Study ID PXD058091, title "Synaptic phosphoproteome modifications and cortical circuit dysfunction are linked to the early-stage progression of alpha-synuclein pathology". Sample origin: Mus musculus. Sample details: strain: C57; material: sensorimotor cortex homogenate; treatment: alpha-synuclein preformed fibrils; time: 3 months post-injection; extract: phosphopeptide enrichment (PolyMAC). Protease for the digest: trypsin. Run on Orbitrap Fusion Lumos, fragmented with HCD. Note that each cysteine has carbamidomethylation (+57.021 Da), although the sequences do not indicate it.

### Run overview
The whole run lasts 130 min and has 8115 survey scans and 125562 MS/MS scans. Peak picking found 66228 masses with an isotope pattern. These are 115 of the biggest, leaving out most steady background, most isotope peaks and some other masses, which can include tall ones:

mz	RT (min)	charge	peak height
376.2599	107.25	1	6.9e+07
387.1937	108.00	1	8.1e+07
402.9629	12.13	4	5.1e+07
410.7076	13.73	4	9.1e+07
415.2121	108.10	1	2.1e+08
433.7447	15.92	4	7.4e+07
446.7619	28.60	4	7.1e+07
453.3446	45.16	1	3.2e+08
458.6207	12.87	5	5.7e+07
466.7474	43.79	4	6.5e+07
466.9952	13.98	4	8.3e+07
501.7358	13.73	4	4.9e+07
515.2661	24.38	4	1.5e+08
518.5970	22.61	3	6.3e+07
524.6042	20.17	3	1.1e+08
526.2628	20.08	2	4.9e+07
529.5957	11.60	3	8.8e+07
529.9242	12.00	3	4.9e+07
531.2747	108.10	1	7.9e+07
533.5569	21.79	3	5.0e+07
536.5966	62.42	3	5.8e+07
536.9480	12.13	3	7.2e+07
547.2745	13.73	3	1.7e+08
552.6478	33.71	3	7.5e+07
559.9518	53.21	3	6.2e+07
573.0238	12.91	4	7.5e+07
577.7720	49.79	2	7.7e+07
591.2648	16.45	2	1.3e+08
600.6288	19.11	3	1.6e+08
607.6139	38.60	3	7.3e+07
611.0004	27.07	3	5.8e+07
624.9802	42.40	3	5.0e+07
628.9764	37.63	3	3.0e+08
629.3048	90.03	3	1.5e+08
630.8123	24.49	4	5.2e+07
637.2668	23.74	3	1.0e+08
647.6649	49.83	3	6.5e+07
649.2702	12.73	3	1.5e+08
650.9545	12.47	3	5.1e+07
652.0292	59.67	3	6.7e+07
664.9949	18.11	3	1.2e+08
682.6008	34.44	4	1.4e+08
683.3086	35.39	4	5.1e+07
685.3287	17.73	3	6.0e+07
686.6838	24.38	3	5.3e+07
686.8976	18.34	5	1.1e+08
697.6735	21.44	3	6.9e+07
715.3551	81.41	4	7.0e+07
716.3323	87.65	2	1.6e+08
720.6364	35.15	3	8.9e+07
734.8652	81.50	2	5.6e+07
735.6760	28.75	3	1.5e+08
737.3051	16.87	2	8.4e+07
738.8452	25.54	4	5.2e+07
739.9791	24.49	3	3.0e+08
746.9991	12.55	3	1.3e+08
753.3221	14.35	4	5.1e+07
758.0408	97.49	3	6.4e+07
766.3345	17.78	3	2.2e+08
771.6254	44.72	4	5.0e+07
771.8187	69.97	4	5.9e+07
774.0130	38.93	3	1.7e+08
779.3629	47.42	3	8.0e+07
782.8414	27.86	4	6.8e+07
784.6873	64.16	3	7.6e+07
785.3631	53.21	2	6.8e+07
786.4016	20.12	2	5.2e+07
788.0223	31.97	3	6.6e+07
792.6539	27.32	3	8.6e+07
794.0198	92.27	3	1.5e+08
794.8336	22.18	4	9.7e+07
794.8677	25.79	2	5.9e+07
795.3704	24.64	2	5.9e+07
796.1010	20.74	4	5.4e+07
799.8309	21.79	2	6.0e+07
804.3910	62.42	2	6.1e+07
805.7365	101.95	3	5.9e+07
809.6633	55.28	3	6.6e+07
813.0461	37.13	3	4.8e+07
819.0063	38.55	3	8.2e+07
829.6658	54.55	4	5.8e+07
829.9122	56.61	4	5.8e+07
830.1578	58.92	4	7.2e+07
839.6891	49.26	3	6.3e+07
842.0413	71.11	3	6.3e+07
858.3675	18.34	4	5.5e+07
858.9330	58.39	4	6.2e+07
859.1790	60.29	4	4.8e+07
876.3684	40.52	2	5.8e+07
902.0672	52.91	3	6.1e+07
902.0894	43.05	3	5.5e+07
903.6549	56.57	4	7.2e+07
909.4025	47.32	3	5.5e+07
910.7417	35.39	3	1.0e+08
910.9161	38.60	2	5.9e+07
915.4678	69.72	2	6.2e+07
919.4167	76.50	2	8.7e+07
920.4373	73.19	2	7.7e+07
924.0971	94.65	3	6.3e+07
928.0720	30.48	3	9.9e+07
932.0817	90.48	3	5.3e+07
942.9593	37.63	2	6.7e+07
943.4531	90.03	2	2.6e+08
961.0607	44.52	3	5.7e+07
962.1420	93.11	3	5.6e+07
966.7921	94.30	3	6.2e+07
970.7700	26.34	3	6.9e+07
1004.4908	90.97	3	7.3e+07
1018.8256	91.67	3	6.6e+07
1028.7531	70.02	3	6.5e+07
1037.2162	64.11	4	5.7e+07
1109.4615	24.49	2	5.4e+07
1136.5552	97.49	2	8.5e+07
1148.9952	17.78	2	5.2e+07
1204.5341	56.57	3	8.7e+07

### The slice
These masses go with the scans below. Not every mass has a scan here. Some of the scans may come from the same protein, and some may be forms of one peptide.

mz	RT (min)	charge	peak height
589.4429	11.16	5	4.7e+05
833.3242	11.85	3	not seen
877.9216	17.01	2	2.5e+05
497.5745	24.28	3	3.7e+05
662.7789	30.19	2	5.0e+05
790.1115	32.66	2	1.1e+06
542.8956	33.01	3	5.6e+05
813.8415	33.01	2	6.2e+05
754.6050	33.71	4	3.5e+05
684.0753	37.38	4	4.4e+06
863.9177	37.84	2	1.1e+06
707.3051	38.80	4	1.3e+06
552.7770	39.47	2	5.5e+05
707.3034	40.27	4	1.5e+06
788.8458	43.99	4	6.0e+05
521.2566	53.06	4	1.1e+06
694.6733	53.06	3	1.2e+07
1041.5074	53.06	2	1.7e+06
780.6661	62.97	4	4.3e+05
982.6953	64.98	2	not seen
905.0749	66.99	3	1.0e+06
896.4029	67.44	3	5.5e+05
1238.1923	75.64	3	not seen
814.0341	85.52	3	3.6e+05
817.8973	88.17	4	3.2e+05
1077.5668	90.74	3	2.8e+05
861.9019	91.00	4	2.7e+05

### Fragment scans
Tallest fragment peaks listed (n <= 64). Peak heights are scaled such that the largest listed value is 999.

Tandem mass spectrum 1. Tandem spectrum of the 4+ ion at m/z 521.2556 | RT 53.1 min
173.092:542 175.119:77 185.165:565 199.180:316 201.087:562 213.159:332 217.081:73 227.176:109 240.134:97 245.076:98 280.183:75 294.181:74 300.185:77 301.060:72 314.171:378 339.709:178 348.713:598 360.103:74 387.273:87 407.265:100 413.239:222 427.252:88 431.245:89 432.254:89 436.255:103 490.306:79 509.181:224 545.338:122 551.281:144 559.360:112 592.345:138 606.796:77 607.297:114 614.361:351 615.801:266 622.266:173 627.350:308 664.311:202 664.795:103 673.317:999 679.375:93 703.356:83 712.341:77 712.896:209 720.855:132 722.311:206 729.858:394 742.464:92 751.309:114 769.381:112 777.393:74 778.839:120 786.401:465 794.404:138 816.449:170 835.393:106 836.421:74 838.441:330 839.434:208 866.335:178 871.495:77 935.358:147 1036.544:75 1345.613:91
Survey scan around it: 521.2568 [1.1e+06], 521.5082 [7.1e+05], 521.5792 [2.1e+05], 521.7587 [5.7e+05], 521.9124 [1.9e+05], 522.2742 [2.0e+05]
Peptide: AELVLIDEDDEKS[+79.9663]LREK
Confidence: very high
Lower-ranked matches: none found
Fragment ions: 173.092 is a2 | 185.165 is LV-CO internal | 199.180 is LI-CO internal | 201.087 is b2 | 213.159 is LV internal | 217.081 is DE-CO internal | 227.176 is LI internal | 245.076 is DE internal | 314.171 is b3 | 360.103 is DED internal | 413.239 is b4 | 432.254 is y3 | 436.255 is y7-H3PO4++ | 545.338 is y4 | 551.281 is y9-H3PO4++ | 614.361 is y5-H3PO4 | 615.801 is y10-H3PO4++ | 664.795 is y10++ | 673.317 is y11-H3PO4++ | 712.341 is y5 | 722.311 is y11++ | 729.858 is y12-H3PO4++ | 742.464 is y6-H3PO4 | 778.839 is y12++ | 786.401 is y13-H3PO4++ | 835.393 is y13++ | 871.495 is y7-H3PO4 | 1345.613 is y11-H3PO4

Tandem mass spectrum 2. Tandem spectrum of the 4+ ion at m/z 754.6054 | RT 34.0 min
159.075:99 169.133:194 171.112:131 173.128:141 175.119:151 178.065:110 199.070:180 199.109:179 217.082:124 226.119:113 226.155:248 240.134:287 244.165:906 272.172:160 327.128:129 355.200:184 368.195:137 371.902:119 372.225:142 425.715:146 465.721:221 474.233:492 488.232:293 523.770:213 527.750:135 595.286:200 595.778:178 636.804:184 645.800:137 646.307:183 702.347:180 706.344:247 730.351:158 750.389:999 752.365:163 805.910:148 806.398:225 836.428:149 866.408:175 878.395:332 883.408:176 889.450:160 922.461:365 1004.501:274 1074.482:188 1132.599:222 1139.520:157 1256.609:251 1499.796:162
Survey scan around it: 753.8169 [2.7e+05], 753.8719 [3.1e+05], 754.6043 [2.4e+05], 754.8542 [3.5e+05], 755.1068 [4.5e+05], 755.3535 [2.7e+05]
Peptide: TPGPPSSQGS[+79.9663]PVDTQPAAQKDSSQTLEPK
Confidence: moderate
Lower-ranked matches: TPGPPSS[+79.9663]QGSPVDTQPAAQKDSSQTLEPK, very low; TPGPPS[+79.9663]SQGSPVDTQPAAQKDSSQTLEPK, very low
The peaks do not settle the modification site.
Fragment ions under the best match: 171.112 is a2 | 199.109 is b2 | 226.155 is y2-H2O | 240.134 is PAA internal | 244.165 is y2 | 355.200 is y3-H2O | 368.195 is QPAA internal | 750.389 is y14++ | 752.365 is b8 | 805.910 is y15-NH3++ | 878.395 is b10-H3PO4 | 889.450 is y8 | 922.461 is y17++ | 1004.501 is y9 | 1132.599 is y10 | 1499.796 is y14

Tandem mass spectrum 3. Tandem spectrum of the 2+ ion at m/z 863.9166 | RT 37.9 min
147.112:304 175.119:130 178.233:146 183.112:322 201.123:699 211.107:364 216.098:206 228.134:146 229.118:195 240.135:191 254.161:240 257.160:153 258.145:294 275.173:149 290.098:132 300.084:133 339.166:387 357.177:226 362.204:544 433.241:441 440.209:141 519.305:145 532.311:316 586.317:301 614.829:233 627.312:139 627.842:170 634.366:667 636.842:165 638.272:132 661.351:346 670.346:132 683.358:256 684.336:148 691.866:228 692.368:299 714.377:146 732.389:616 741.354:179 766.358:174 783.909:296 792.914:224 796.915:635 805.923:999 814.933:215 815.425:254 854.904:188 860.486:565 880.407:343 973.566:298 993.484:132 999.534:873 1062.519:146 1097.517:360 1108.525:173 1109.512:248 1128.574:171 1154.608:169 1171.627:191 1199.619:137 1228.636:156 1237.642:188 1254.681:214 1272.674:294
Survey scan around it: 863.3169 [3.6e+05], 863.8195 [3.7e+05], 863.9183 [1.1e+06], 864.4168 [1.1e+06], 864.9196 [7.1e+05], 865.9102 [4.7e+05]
Peptide: EVQTS[+79.9663]ELKAEVASQK
Confidence: high
Lower-ranked matches: none found
Fragment ions: 147.112 is y1 | 201.123 is a2 | 211.107 is b2-H2O | 216.098 is SQ internal | 228.134 is VQ internal | 229.118 is b2 | 257.160 is y2-H2O | 258.145 is y2-NH3 | 275.173 is y2 | 339.166 is b3-H2O | 357.177 is b3 | 362.204 is y3 | 433.241 is y4 | 440.209 is b4-H2O | 532.311 is y5 | 586.317 is y11-H3PO4++ | 636.842 is y12-H3PO4++ | 661.351 is y6 | 714.377 is y7-H2O | 732.389 is y7 | 741.354 is y13-NH3++ | 814.933 is parent-H3PO4++ | 854.904 is parent-H2O++ | 860.486 is y8 | 973.566 is y9 | 1171.627 is y11-H3PO4 | 1272.674 is y12-H3PO4

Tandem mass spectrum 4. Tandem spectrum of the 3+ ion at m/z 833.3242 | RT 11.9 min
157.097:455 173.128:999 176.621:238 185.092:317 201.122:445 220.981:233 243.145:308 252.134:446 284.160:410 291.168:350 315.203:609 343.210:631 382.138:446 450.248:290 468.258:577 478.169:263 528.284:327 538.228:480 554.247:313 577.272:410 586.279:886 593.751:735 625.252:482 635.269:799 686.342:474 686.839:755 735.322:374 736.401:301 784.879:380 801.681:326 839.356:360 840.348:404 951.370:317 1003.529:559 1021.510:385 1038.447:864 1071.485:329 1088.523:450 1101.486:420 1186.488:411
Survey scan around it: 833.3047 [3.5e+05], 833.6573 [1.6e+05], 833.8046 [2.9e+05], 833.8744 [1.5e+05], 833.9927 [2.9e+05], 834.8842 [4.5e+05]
Peptide: SPTSDHVNGHCTS[+79.9663]PTSQSCSSGK
Confidence: moderate
Lower-ranked matches: SPTS[+79.9663]DHVNGHCTSPTSQSCSSGK, very low; S[+79.9663]PTSDHVNGHCTSPTSQSCSSGK, very low; SPTSDHVNGHCT[+79.9663]SPTSQSCSSGK, very low
The peaks do not settle the modification site.
Fragment ions under the best match: 157.097 is a2 | 185.092 is b2 | 291.168 is y3 | 538.228 is y5 | 554.247 is y11-H3PO4++ | 625.252 is b6 | 840.348 is y8 | 1038.447 is y10

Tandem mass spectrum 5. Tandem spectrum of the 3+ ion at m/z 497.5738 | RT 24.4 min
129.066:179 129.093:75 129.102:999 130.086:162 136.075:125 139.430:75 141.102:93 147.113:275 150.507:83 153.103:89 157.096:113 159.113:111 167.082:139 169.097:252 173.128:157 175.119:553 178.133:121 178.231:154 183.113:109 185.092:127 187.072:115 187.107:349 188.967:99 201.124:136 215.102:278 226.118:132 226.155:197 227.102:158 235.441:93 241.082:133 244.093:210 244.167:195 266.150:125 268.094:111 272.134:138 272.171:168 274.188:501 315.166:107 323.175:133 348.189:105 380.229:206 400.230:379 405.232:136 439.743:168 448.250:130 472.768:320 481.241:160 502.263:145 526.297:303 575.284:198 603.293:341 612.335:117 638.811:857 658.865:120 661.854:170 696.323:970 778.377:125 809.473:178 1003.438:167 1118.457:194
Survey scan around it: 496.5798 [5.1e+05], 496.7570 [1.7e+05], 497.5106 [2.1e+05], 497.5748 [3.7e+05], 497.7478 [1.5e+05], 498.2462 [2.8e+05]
Peptide: VDASDEDRISEVR
Confidence: very high
Lower-ranked matches: none found
Fragment ions: 175.119 is y1 | 187.107 is a2 | 215.102 is b2 | 274.188 is y2 | 380.229 is y6++ | 502.263 is y8++ | 603.293 is y10++ | 638.811 is y11++ | 696.323 is y12++

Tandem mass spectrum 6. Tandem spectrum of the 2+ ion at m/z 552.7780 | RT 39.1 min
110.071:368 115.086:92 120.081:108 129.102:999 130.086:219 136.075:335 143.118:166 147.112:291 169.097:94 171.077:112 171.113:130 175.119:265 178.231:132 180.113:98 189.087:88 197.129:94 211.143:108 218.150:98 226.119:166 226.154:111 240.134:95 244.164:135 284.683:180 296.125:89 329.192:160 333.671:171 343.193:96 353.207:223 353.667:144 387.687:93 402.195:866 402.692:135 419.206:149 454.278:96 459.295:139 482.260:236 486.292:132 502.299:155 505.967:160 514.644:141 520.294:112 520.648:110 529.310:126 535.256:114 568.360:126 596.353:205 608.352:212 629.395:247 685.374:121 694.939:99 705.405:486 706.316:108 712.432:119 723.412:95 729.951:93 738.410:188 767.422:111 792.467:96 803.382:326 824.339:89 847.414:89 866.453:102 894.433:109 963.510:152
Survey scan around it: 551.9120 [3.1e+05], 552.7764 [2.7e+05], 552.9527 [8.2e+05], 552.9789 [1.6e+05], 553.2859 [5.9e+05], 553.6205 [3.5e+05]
Peptide: unassigned

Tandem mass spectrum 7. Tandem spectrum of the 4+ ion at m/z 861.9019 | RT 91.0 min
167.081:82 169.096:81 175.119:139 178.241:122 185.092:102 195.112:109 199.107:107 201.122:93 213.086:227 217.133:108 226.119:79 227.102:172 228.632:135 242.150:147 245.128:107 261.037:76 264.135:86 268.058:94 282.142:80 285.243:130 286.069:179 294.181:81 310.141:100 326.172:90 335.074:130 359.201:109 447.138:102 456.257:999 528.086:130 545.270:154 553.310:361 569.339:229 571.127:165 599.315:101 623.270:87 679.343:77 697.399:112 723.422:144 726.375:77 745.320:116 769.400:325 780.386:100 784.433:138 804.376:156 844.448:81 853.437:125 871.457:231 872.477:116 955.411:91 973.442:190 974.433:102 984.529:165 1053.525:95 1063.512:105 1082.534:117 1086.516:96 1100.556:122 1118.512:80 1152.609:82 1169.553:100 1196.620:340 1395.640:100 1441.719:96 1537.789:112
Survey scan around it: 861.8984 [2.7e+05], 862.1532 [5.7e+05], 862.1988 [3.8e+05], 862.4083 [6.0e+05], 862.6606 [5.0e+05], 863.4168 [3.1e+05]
Peptide: LQCDVEDIITPEPETS[+79.9663]PPFPDLSSQLPPSR
Confidence: low
Lower-ranked matches: LQCDVEDIIT[+79.9663]PEPETSPPFPDLSSQLPPSR, low; LQCDVEDIITPEPET[+79.9663]SPPFPDLSSQLPPSR, very low
The peaks do not settle the modification site.
Fragment ions under the best match: 167.081 is PS-H2O internal | 175.119 is y1 | 185.092 is PS internal | 195.112 is PP internal | 199.107 is TP internal | 201.122 is LS internal | 213.086 is PD internal | 227.102 is PE internal | 228.632 is y4++ | 242.150 is b2 | 245.128 is y2-NH3 | 264.135 is PPS-H2O internal | 282.142 is PPS internal | 326.172 is PDL internal | 359.201 is y3 | 456.257 is y4 | 569.339 is y5 | 697.399 is y6 | 745.320 is b6 | 769.400 is y14++ | 784.433 is y7 | 853.437 is y8-H2O | 871.457 is y8 | 955.411 is b8-H2O | 973.442 is b8 | 984.529 is y9 | 1082.534 is y10-NH3 | 1086.516 is b9 | 1169.553 is b10-H2O | 1196.620 is y11 | 1395.640 is b12-H2O | 1537.789 is y14

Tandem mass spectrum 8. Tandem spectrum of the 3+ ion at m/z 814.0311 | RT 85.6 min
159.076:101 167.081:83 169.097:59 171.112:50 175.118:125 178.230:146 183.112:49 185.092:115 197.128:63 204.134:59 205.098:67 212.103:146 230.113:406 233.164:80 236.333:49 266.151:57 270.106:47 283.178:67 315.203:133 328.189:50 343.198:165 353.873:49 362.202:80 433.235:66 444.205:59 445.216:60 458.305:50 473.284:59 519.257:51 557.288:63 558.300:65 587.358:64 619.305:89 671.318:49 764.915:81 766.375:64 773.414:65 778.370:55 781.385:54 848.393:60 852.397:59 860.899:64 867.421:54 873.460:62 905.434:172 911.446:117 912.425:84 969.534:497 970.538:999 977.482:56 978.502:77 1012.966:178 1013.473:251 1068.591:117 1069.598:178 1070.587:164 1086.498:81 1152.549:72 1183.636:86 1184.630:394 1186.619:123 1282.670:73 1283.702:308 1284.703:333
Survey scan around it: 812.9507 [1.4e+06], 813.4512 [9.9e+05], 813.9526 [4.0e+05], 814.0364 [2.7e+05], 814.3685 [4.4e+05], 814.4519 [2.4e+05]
Peptide: GLFGGSGQT[+79.9663]FDREELFGEASAGK
Confidence: moderate
Lower-ranked matches: GLFGGS[+79.9663]GQTFDREELFGEASAGK, very low
The peaks do not settle the modification site.
Fragment ions under the best match: 171.112 is b2 | 204.134 is y2 | 362.202 is y4 | 433.235 is y5 | 519.257 is b6 | 619.305 is y7 | 766.375 is y8 | 778.370 is y14++ | 781.385 is parent-H3PO4+++ | 912.425 is y17-H3PO4++ | 1012.966 is y20-H3PO4++ | 1013.473 is y20-H3PO4++ 13C | 1086.498 is y21-H3PO4++
Probably mixed in: TGAIVDVPVGEELLGR/2 at m/z 812.95, with 159.076 is b2 | 175.118 is y1 | 230.113 is b3 | 343.198 is b4 | 458.305 is y4 | 557.288 is b6 | 773.414 is y7 | 969.534 is y9 | 1183.636 is y11

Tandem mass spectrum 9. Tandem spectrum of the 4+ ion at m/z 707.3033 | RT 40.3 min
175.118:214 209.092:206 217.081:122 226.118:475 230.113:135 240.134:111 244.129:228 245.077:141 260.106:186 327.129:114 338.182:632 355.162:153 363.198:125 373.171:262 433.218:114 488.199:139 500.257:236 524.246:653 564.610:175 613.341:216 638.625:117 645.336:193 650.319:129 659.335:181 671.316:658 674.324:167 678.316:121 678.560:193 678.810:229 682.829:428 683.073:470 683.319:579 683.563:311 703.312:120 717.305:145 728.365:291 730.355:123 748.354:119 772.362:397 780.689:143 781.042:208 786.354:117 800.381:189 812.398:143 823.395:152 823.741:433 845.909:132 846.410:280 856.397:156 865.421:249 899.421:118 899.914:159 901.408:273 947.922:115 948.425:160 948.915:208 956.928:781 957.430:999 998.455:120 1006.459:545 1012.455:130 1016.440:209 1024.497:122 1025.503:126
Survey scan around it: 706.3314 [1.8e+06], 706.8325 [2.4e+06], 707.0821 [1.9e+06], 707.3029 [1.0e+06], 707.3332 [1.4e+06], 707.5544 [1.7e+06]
Peptide: DKEDTQVDS[+79.9663]EARPMKDETFGEYR
Confidence: very high
Lower-ranked matches: none found
Fragment ions: 175.118 is y1 | 217.081 is DT internal | 226.118 is b2-H2O | 230.113 is TQ internal | 244.129 is b2 | 245.077 is ED internal | 338.182 is y2 | 355.162 is b3-H2O | 373.171 is b3 | 488.199 is b4 | 524.246 is y4 | 671.316 is y5 | 678.810 is b12-H3PO4++ | 717.305 is b6 | 772.362 is y6 | 800.381 is y13++ | 856.397 is y14-NH3++ | 899.421 is y15-H3PO4++ | 899.914 is y15-H3PO4++ 13C | 901.408 is y7 | 956.928 is y16-H3PO4++ | 957.430 is y16-H3PO4++ 13C | 1006.459 is y17-H3PO4++ | 1016.440 is y8

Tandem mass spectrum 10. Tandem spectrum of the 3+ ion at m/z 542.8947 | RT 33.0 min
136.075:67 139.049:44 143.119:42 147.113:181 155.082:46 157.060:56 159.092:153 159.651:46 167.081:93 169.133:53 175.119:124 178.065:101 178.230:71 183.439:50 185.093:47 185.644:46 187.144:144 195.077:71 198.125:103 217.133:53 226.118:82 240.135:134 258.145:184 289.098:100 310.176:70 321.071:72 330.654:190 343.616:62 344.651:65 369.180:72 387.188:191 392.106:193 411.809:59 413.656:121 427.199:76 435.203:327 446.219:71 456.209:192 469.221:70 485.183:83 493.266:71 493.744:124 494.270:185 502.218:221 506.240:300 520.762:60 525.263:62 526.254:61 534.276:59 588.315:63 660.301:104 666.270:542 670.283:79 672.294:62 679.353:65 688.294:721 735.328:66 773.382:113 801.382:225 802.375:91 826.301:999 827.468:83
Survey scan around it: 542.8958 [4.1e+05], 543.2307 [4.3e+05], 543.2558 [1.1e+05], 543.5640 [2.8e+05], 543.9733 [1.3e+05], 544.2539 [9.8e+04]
Peptide: KEEDWICCACQK
Confidence: very high
Lower-ranked matches: none found
Fragment ions: 147.113 is y1 | 159.092 is immonium W | 185.093 is b3-H2O++ | 240.135 is b2-H2O | 258.145 is b2 | 289.098 is CQ internal | 321.071 is CC internal | 344.651 is b5++ | 369.180 is b3-H2O | 387.188 is b3 | 392.106 is CCA internal | 413.656 is y6++ | 435.203 is y3 | 502.218 is b4 | 506.240 is y4 | 660.301 is a5 | 666.270 is y5 | 670.283 is b5-H2O | 688.294 is b5 | 773.382 is a6 | 801.382 is b6 | 826.301 is y6

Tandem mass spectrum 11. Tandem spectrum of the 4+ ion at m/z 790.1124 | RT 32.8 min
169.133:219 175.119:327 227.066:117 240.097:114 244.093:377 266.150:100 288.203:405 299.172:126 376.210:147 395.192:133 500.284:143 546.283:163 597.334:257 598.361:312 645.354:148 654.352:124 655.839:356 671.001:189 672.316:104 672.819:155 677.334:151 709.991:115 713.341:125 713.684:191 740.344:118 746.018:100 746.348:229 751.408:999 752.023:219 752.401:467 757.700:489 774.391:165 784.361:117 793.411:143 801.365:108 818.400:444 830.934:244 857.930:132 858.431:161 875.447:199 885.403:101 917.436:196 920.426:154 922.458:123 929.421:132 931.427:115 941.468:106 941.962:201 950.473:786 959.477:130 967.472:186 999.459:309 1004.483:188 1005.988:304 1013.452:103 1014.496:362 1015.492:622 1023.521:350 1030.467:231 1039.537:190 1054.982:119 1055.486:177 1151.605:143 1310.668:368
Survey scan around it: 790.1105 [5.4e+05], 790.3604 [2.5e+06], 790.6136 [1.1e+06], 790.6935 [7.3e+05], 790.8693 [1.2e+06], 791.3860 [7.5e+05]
Peptide: AKEVEN[+0.9840]EQT[+79.9663]PVSEPEEEKGSQPGPPVER
Confidence: high
Lower-ranked matches: none found
Fragment ions: 175.119 is y1 | 299.172 is y5++ | 376.210 is y7++ | 500.284 is y4 | 597.334 is y5 | 654.352 is y6 | 672.316 is b6 | 751.408 is y7 | 801.365 is b7 | 818.400 is y15++ | 917.436 is y17-H2O++ | 929.421 is b8 | 967.472 is y18-NH3++ | 1015.492 is y19-H2O++ | 1023.521 is y10 | 1151.605 is y11

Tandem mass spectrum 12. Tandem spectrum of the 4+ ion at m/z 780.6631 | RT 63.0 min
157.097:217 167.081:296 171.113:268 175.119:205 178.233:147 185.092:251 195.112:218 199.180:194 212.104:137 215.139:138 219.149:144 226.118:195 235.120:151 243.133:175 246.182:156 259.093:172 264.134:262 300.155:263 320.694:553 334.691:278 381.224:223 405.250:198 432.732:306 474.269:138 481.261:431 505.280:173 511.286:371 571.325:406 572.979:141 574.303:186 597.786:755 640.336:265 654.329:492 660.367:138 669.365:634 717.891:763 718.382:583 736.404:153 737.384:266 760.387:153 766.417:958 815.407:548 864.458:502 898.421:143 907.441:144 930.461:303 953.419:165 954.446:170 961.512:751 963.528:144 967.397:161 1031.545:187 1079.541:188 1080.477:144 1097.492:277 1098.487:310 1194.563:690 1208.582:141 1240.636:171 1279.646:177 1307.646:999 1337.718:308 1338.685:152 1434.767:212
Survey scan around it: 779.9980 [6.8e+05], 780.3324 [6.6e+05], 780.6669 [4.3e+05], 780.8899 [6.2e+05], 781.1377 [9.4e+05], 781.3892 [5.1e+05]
Peptide: EIEVRNASLDLPYEYLRPSLVENSVTI
Confidence: low
Lower-ranked matches: none found
Fragment ions: 215.139 is a2 | 243.133 is b2 | 669.365 is b12++ | 815.407 is b14++ | 961.512 is y9 | 1031.545 is b17++ | 1240.636 is b11 | 1337.718 is b12

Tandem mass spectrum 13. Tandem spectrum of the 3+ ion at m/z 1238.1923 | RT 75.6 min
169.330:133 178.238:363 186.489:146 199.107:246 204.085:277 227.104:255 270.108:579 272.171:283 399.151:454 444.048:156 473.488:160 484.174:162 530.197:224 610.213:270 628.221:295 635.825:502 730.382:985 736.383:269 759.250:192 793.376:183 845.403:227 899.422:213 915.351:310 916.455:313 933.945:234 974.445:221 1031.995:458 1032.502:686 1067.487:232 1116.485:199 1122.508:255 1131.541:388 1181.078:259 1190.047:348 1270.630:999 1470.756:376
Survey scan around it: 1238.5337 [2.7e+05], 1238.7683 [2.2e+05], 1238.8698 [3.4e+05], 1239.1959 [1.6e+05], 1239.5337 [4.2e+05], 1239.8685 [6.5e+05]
Peptide: GGDPGDEMGVLEVES[+79.9663]PVS[+79.9663]PDDSLPEKADGTVNSPR
Confidence: high
Lower-ranked matches: none found
Fragment ions: 199.107 is PE-CO internal | 227.104 is PE internal | 270.108 is GDP internal | 272.171 is y2 | 399.151 is PGDE internal | 610.213 is b7-H2O | 628.221 is b7 | 635.825 is y12++ | 730.382 is y7 | 759.250 is b8 | 845.403 is y8 | 899.422 is y17++ | 915.351 is b10 | 916.455 is y9 | 933.945 is y18-H3PO4++ | 1031.995 is y20-H3PO4++ | 1032.502 is y20-H3PO4++ 13C | 1270.630 is y12 | 1470.756 is y14

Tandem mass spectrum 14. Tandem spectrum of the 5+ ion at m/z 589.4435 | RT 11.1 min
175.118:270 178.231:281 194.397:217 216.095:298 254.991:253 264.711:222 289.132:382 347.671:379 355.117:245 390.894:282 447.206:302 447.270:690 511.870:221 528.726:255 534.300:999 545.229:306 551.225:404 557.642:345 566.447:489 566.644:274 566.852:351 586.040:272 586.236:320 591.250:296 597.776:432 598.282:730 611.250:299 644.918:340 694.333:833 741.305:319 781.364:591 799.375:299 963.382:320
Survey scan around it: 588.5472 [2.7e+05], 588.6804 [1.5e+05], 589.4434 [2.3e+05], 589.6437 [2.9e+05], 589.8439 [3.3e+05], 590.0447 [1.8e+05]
Peptide: CKS[+79.9663]PTSDHVN[+0.9840]GHCTSPTSQSCSSGKR
Confidence: moderate
Lower-ranked matches: CKS[+79.9663]PTSDHVNGHCTSPTSQSCSSGKR picked at isotope +1, very low
A deamidated peptide is hard to tell from a heavier isotope of the unmodified one.
Fragment ions under the best match: 175.118 is y1 | 289.132 is b2 | 347.671 is y6++ | 355.117 is GHC internal | 447.270 is y4 | 534.300 is y5 | 586.040 is parent-NH3^5 | 586.236 is parent-NH3^5 13C | 597.776 is y11++ | 694.333 is y6 | 781.364 is y7

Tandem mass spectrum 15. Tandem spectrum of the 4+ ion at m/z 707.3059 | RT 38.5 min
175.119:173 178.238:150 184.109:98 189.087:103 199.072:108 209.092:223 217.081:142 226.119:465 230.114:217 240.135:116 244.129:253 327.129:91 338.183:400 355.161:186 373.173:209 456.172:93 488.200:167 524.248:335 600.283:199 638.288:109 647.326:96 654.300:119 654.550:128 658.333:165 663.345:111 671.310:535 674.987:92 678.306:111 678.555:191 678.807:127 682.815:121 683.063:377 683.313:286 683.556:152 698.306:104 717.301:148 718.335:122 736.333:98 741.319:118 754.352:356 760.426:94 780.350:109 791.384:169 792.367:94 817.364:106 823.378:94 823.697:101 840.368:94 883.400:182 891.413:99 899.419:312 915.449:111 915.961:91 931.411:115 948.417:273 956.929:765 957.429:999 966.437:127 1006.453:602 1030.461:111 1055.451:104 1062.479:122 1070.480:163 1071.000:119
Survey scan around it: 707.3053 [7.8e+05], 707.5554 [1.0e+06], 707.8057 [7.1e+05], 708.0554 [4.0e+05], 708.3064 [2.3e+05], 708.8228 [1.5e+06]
The same precursor as scan 9, but 2 min earlier. A modification may sit on another residue here, which would move the fragments between the two sites. The peaks in common include that scan's b2, b3, b4, b6, y1, y2, y4 and y5.
Peptide: DKEDTQVDSEARPMKDET[+79.9663]FGEYR
Confidence: very high
Lower-ranked matches: none found
Fragment ions: 175.119 is y1 | 189.087 is DT-CO internal | 199.072 is DT-H2O internal | 217.081 is DT internal | 226.119 is b2-H2O | 230.114 is TQ internal | 244.129 is b2 | 338.183 is y2 | 355.161 is b3-H2O | 373.173 is b3 | 488.200 is b4 | 524.248 is y4 | 654.300 is y5-NH3 | 671.310 is y5 | 678.807 is b12-H2O++ | 682.815 is parent-H3PO4++++ | 683.063 is parent-H3PO4++++ 13C | 683.313 is parent-H3PO4++++ 13C2 | 717.301 is b6 | 736.333 is b13++ | 754.352 is y6-H3PO4 | 780.350 is y19+++ | 791.384 is y13-H3PO4++ | 840.368 is y13++ | 883.400 is y7-H3PO4 | 899.419 is y15-H3PO4++ | 931.411 is b8 | 948.417 is y15++ | 956.929 is y16-H3PO4++ | 957.429 is y16-H3PO4++ 13C | 1006.453 is y17-H3PO4++ | 1055.451 is y17++ | 1070.480 is y18-H3PO4++

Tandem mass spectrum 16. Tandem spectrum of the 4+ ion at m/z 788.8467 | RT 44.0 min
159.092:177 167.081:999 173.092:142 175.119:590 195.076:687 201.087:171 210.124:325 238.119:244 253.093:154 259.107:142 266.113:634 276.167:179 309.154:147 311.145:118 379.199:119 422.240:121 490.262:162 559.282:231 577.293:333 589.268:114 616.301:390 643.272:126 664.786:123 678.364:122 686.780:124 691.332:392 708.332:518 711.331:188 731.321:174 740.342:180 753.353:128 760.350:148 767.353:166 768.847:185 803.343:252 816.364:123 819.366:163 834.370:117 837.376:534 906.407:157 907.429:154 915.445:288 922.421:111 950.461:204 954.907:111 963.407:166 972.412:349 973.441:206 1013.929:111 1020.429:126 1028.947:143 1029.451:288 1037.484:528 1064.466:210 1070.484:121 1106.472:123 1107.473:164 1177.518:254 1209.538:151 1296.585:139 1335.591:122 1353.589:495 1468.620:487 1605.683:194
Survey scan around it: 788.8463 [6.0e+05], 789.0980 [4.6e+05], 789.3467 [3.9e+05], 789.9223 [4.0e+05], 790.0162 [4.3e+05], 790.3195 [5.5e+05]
Peptide: AEVGKDESVIT[+79.9663]EEMN[+0.9840]GKEMSPGHGPGETR
Confidence: high
Lower-ranked matches: none found
Fragment ions: 173.092 is a2 | 175.119 is y1 | 201.087 is b2 | 276.167 is y2 | 559.282 is y5 | 616.301 is y6 | 711.331 is b7-H2O | 753.353 is y7 | 768.847 is y15-H2O++ | 816.364 is b8 | 834.370 is y16-H2O++ | 907.429 is y9 | 915.445 is b9 | 963.407 is y18-H2O++ | 972.412 is y18++ | 1013.929 is y19-H3PO4++ | 1070.484 is y20-H3PO4++ | 1209.538 is b11

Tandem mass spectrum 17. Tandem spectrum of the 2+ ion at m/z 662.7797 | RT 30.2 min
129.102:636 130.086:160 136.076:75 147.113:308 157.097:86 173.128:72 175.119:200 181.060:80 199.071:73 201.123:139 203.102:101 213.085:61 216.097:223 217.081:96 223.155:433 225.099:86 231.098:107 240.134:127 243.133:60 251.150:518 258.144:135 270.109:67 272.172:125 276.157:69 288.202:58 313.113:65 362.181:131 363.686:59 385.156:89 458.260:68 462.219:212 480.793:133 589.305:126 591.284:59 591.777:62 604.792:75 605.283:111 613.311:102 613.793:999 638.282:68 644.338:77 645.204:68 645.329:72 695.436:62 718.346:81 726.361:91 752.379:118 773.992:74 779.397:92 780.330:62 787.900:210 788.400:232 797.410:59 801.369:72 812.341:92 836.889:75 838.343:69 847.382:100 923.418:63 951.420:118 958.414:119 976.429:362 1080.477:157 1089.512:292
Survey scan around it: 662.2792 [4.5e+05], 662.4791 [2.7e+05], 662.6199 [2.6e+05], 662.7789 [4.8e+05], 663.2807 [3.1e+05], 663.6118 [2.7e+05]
Peptide: HLEEEMS[+79.9663]LEK
Confidence: very high
Lower-ranked matches: none found
Fragment ions: 129.102 is y1-H2O | 130.086 is y1-NH3 | 147.113 is y1 | 223.155 is a2 | 243.133 is LE internal | 251.150 is b2 | 258.144 is y2-H2O | 276.157 is y2 | 362.181 is b3-H2O | 385.156 is b6++ | 458.260 is y4-H3PO4 | 589.305 is y5-H3PO4 | 613.793 is parent-H3PO4++ | 638.282 is b5 | 718.346 is y6-H3PO4 | 838.343 is b7-H3PO4 | 847.382 is y7-H3PO4 | 951.420 is b8-H3PO4 | 976.429 is y8-H3PO4 | 1080.477 is b9-H3PO4 | 1089.512 is y9-H3PO4

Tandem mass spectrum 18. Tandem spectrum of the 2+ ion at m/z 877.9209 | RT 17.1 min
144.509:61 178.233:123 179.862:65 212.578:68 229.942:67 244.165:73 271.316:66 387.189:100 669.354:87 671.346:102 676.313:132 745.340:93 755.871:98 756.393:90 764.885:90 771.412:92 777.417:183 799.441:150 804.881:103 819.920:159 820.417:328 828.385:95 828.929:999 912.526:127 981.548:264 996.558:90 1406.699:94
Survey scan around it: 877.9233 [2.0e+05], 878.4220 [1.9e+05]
Peptide: SVRGEAAKLS[+79.9663]PSSEEK
Confidence: high
Lower-ranked matches: none found
Fragment ions: 387.189 is y3-H2O | 671.346 is b7 | 676.313 is y6 | 745.340 is y7-H3PO4 | 755.871 is b15-H3PO4++ | 799.441 is b8 | 828.929 is parent-H3PO4++ | 912.526 is b9 | 981.548 is b10-H3PO4

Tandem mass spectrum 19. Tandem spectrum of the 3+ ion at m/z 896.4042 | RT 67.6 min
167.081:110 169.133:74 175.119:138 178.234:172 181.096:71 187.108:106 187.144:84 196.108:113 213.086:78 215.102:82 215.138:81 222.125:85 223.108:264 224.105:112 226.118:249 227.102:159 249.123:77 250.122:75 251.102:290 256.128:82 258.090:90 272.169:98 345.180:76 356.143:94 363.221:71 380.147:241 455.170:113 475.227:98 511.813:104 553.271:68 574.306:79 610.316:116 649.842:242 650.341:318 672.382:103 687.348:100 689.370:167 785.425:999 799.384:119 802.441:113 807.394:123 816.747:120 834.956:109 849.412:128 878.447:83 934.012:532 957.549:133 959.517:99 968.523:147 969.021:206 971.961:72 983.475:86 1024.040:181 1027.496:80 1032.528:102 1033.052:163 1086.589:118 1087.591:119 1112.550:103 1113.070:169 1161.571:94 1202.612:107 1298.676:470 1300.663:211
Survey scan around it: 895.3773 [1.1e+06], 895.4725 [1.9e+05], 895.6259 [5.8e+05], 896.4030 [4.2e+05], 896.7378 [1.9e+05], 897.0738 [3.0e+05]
Peptide: TS[+79.9663]PCQS[+79.9663]PTVPEYSAPSLPIRPSR
Confidence: moderate
Lower-ranked matches: T[+79.9663]SPCQS[+79.9663]PTVPEYSAPSLPIRPSR, very low
The peaks do not settle the modification site.
Fragment ions under the best match: 175.119 is y1 | 363.221 is y6++ | 380.147 is EYS internal | 511.813 is y9++ | 672.382 is y12++ | 785.425 is y14++ | 834.956 is y15++ | 934.012 is y17++ | 968.523 is y18-H3PO4++ | 969.021 is y18-H3PO4++ 13C | 1032.528 is y19-H3PO4++ | 1112.550 is y20-H3PO4++ | 1161.571 is y20++

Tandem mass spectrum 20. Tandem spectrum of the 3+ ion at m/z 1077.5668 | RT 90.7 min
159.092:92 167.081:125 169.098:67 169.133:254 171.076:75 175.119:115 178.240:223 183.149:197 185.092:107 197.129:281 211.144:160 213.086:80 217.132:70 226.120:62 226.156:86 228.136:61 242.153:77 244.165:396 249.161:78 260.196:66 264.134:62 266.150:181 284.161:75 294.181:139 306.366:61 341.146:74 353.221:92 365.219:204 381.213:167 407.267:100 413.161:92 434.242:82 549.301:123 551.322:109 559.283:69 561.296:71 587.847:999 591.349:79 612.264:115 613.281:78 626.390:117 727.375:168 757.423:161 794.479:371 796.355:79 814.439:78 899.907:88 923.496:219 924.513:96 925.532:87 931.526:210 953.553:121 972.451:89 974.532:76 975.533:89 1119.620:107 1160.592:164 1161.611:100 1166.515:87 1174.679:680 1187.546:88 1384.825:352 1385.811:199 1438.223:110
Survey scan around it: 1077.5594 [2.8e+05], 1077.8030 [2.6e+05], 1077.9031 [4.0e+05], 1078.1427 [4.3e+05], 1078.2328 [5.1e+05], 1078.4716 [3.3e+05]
Peptide: SADTPSAPS[+79.9663]PPPTPAPVPVPLPPSVPAPVSVPK
Confidence: very low
Lower-ranked matches: S[+79.9663]ADTPSAPSPPPTPAPVPVPLPPSVPAPVSVPK, very low; SADT[+79.9663]PSAPSPPPTPAPVPVPLPPSVPAPVSVPK, very low; SADTPS[+79.9663]APSPPPTPAPVPVPLPPSVPAPVSVPK, very low
The peaks do not settle the modification site.
Fragment ions under the best match: 226.156 is y2-H2O | 244.165 is y2 | 266.150 is PAP internal | 284.161 is PSV internal | 294.181 is PVP internal | 365.219 is PAPV internal | 381.213 is PPSV internal | 407.267 is PVPL internal | 549.301 is PPSVPA internal | 551.322 is PAPVSV internal | 587.847 is y12++ | 591.349 is PLPPSV internal | 612.264 is b7-H2O | 626.390 is y6 | 794.479 is y8 | 796.355 is b9-H3PO4 | 1174.679 is y12 | 1384.825 is y14

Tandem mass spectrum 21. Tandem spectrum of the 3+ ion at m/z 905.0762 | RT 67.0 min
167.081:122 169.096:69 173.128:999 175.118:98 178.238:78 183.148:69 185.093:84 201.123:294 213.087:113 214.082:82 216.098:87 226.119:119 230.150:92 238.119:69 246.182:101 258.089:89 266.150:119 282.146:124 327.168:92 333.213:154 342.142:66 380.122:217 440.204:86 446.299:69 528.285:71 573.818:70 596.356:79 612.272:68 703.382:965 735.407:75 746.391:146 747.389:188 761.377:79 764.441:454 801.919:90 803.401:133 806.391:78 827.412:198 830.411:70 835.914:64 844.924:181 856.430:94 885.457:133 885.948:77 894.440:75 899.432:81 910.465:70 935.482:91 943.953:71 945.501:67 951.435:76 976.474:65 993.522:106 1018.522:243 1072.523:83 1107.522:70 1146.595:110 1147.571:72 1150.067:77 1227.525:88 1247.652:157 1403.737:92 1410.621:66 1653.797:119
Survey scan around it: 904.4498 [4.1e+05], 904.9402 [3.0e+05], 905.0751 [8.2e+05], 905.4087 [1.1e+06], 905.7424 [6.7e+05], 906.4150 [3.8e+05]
Peptide: SLS[+79.9663]GSTNTVS[+79.9663]SEGVTKDSIPCLSVK
Confidence: very low
Lower-ranked matches: SLS[+79.9663]GSTNTVSS[+79.9663]EGVTKDSIPCLSVK, very low; SLSGS[+79.9663]TNTVS[+79.9663]SEGVTKDSIPCLSVK, very low; SLSGS[+79.9663]TNTVSS[+79.9663]EGVTKDSIPCLSVK, very low
The peaks do not settle the modification site.
Fragment ions under the best match: 173.128 is a2 | 201.123 is b2 | 216.098 is TN internal | 230.150 is TK internal | 246.182 is y2 | 258.089 is PC internal | 327.168 is b4-H3PO4 | 333.213 is y3 | 446.299 is y4 | 573.818 is y10++ | 703.382 is y6 | 801.919 is y15-NH3++ | 844.924 is y16-H3PO4++ | 1018.522 is y9 | 1247.652 is y11 | 1403.737 is y13

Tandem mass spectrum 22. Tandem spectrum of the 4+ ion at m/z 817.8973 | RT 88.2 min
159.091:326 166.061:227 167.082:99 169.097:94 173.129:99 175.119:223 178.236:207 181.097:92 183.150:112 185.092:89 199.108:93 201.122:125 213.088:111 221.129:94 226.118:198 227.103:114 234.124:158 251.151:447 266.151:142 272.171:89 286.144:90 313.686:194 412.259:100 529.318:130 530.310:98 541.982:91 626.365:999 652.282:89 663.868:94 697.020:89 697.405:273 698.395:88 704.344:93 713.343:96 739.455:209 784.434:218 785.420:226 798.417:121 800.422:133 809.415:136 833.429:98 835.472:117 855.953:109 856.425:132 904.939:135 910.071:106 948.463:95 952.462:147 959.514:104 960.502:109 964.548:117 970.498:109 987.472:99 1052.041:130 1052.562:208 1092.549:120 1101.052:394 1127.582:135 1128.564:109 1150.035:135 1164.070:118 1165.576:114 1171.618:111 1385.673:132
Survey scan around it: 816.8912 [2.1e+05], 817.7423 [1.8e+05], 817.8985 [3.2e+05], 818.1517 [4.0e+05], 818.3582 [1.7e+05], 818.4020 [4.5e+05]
Peptide: RELAGVLPQVHGS[+79.9663]WESLNEDWSAPPASVR picked at isotope +1
Confidence: low
Lower-ranked matches: RELAGVLPQVHGS[+79.9663]WESLN[+0.9840]EDWSAPPASVR, very low; RELAGVLPQVHGSWES[+79.9663]LNEDWSAPPASVR picked at isotope +1, very low
Fragment ions under the best match: 159.091 is immonium W | 175.119 is y1 | 266.151 is APP internal | 313.686 is b6++ | 529.318 is y5 | 626.365 is b6 | 663.868 is b13-H3PO4++ | 697.405 is y7 | 704.344 is b13-NH3++ | 739.455 is b7 | 784.434 is y8 | 904.939 is b16-H2O++ | 964.548 is b9 | 970.498 is y9

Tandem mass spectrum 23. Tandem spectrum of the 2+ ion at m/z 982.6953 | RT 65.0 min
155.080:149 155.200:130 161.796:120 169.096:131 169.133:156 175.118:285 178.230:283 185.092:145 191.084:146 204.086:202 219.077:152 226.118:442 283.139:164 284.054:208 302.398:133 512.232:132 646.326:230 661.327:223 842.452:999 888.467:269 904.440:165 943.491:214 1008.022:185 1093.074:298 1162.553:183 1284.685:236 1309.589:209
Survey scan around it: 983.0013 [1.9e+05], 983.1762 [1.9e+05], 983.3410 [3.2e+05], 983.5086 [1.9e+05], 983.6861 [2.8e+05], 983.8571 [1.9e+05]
Peptide: no peptide assigned

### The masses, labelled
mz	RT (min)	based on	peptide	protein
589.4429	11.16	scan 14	CKS[+79.9663]PTSDHVN[+0.9840]GHCTSPTSQSCSSGKR (uncertain)	Stxbp5l, if the peptide is right
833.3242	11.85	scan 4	SPTSDHVNGHCTS[+79.9663]PTSQSCSSGK (site uncertain)	Stxbp5l
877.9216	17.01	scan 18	SVRGEAAKLS[+79.9663]PSSEEK	Dnajb2
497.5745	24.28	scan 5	VDASDEDRISEVR	Synj1
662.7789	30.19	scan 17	HLEEEMS[+79.9663]LEK	Synj1
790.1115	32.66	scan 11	AKEVEN[+0.9840]EQT[+79.9663]PVSEPEEEKGSQPGPPVER	Epb41l2
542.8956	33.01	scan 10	KEEDWICCACQK	Mobp
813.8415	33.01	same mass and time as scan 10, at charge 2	KEEDWICCACQK	Mobp
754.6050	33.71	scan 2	TPGPPSSQGS[+79.9663]PVDTQPAAQKDSSQTLEPK (site uncertain)	Synj1
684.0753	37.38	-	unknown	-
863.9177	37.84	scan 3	EVQTS[+79.9663]ELKAEVASQK	Epb41l2
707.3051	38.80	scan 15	DKEDTQVDSEARPMKDET[+79.9663]FGEYR	L1cam
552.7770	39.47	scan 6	unknown	-
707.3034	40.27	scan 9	DKEDTQVDS[+79.9663]EARPMKDETFGEYR	L1cam
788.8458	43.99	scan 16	AEVGKDESVIT[+79.9663]EEMN[+0.9840]GKEMSPGHGPGETR	Epb41l2
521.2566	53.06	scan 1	AELVLIDEDDEKS[+79.9663]LREK	Pakap
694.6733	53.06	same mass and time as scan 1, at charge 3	AELVLIDEDDEKS[+79.9663]LREK	Pakap
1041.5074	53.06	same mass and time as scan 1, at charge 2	AELVLIDEDDEKS[+79.9663]LREK	Pakap
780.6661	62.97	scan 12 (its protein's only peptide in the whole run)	EIEVRNASLDLPYEYLRPSLVENSVTI (uncertain)	Alox12e, if the peptide is right (rests on one peptide)
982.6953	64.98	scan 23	unknown	-
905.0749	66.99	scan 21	SLS[+79.9663]GSTNTVS[+79.9663]SEGVTKDSIPCLSVK (only a guess)	Stxbp5l, if the peptide is right
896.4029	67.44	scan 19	TS[+79.9663]PCQS[+79.9663]PTVPEYSAPSLPIRPSR (site uncertain)	Synj1
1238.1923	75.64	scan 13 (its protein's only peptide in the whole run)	GGDPGDEMGVLEVES[+79.9663]PVS[+79.9663]PDDSLPEKADGTVNSPR	Tbc1d4 (rests on one peptide)
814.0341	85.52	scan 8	GLFGGSGQT[+79.9663]FDREELFGEASAGK (site uncertain)	Stxbp5l
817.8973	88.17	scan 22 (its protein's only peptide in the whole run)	RELAGVLPQVHGS[+79.9663]WESLNEDWSAPPASVR picked at isotope +1 (modification uncertain)	Cdc42ep1 (rests on one peptide)
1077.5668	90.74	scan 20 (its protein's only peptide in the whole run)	SADTPSAPS[+79.9663]PPPTPAPVPVPLPPSVPAPVSVPK (only a guess)	Eps8, if the peptide is right (rests on one peptide)
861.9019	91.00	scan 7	LQCDVEDIITPEPETS[+79.9663]PPFPDLSSQLPPSR (site uncertain)	Stxbp5l

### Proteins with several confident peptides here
- Scans 2, 5, 17 and 19: 4 peptides of Synaptojanin-1 (Synj1, Q8CHC4). These scans cover residues 108-120, 976-985, 1048-1070 and 1075-1103 of its 1574 residues.
- Scans 3, 11 and 16: 3 peptides of Band 4.1-like protein 2 (Epb41l2, O70318). These scans cover residues 27-54, 189-203 and 679-707 of its 988 residues.
- Scans 4, 7 and 8: 3 peptides of Syntaxin-binding protein 5-like (Stxbp5l, Q5DQR4). These scans cover residues 558-587, 745-767 and 1084-1106 of its 1185 residues. Scans 14 and 21 may belong here too.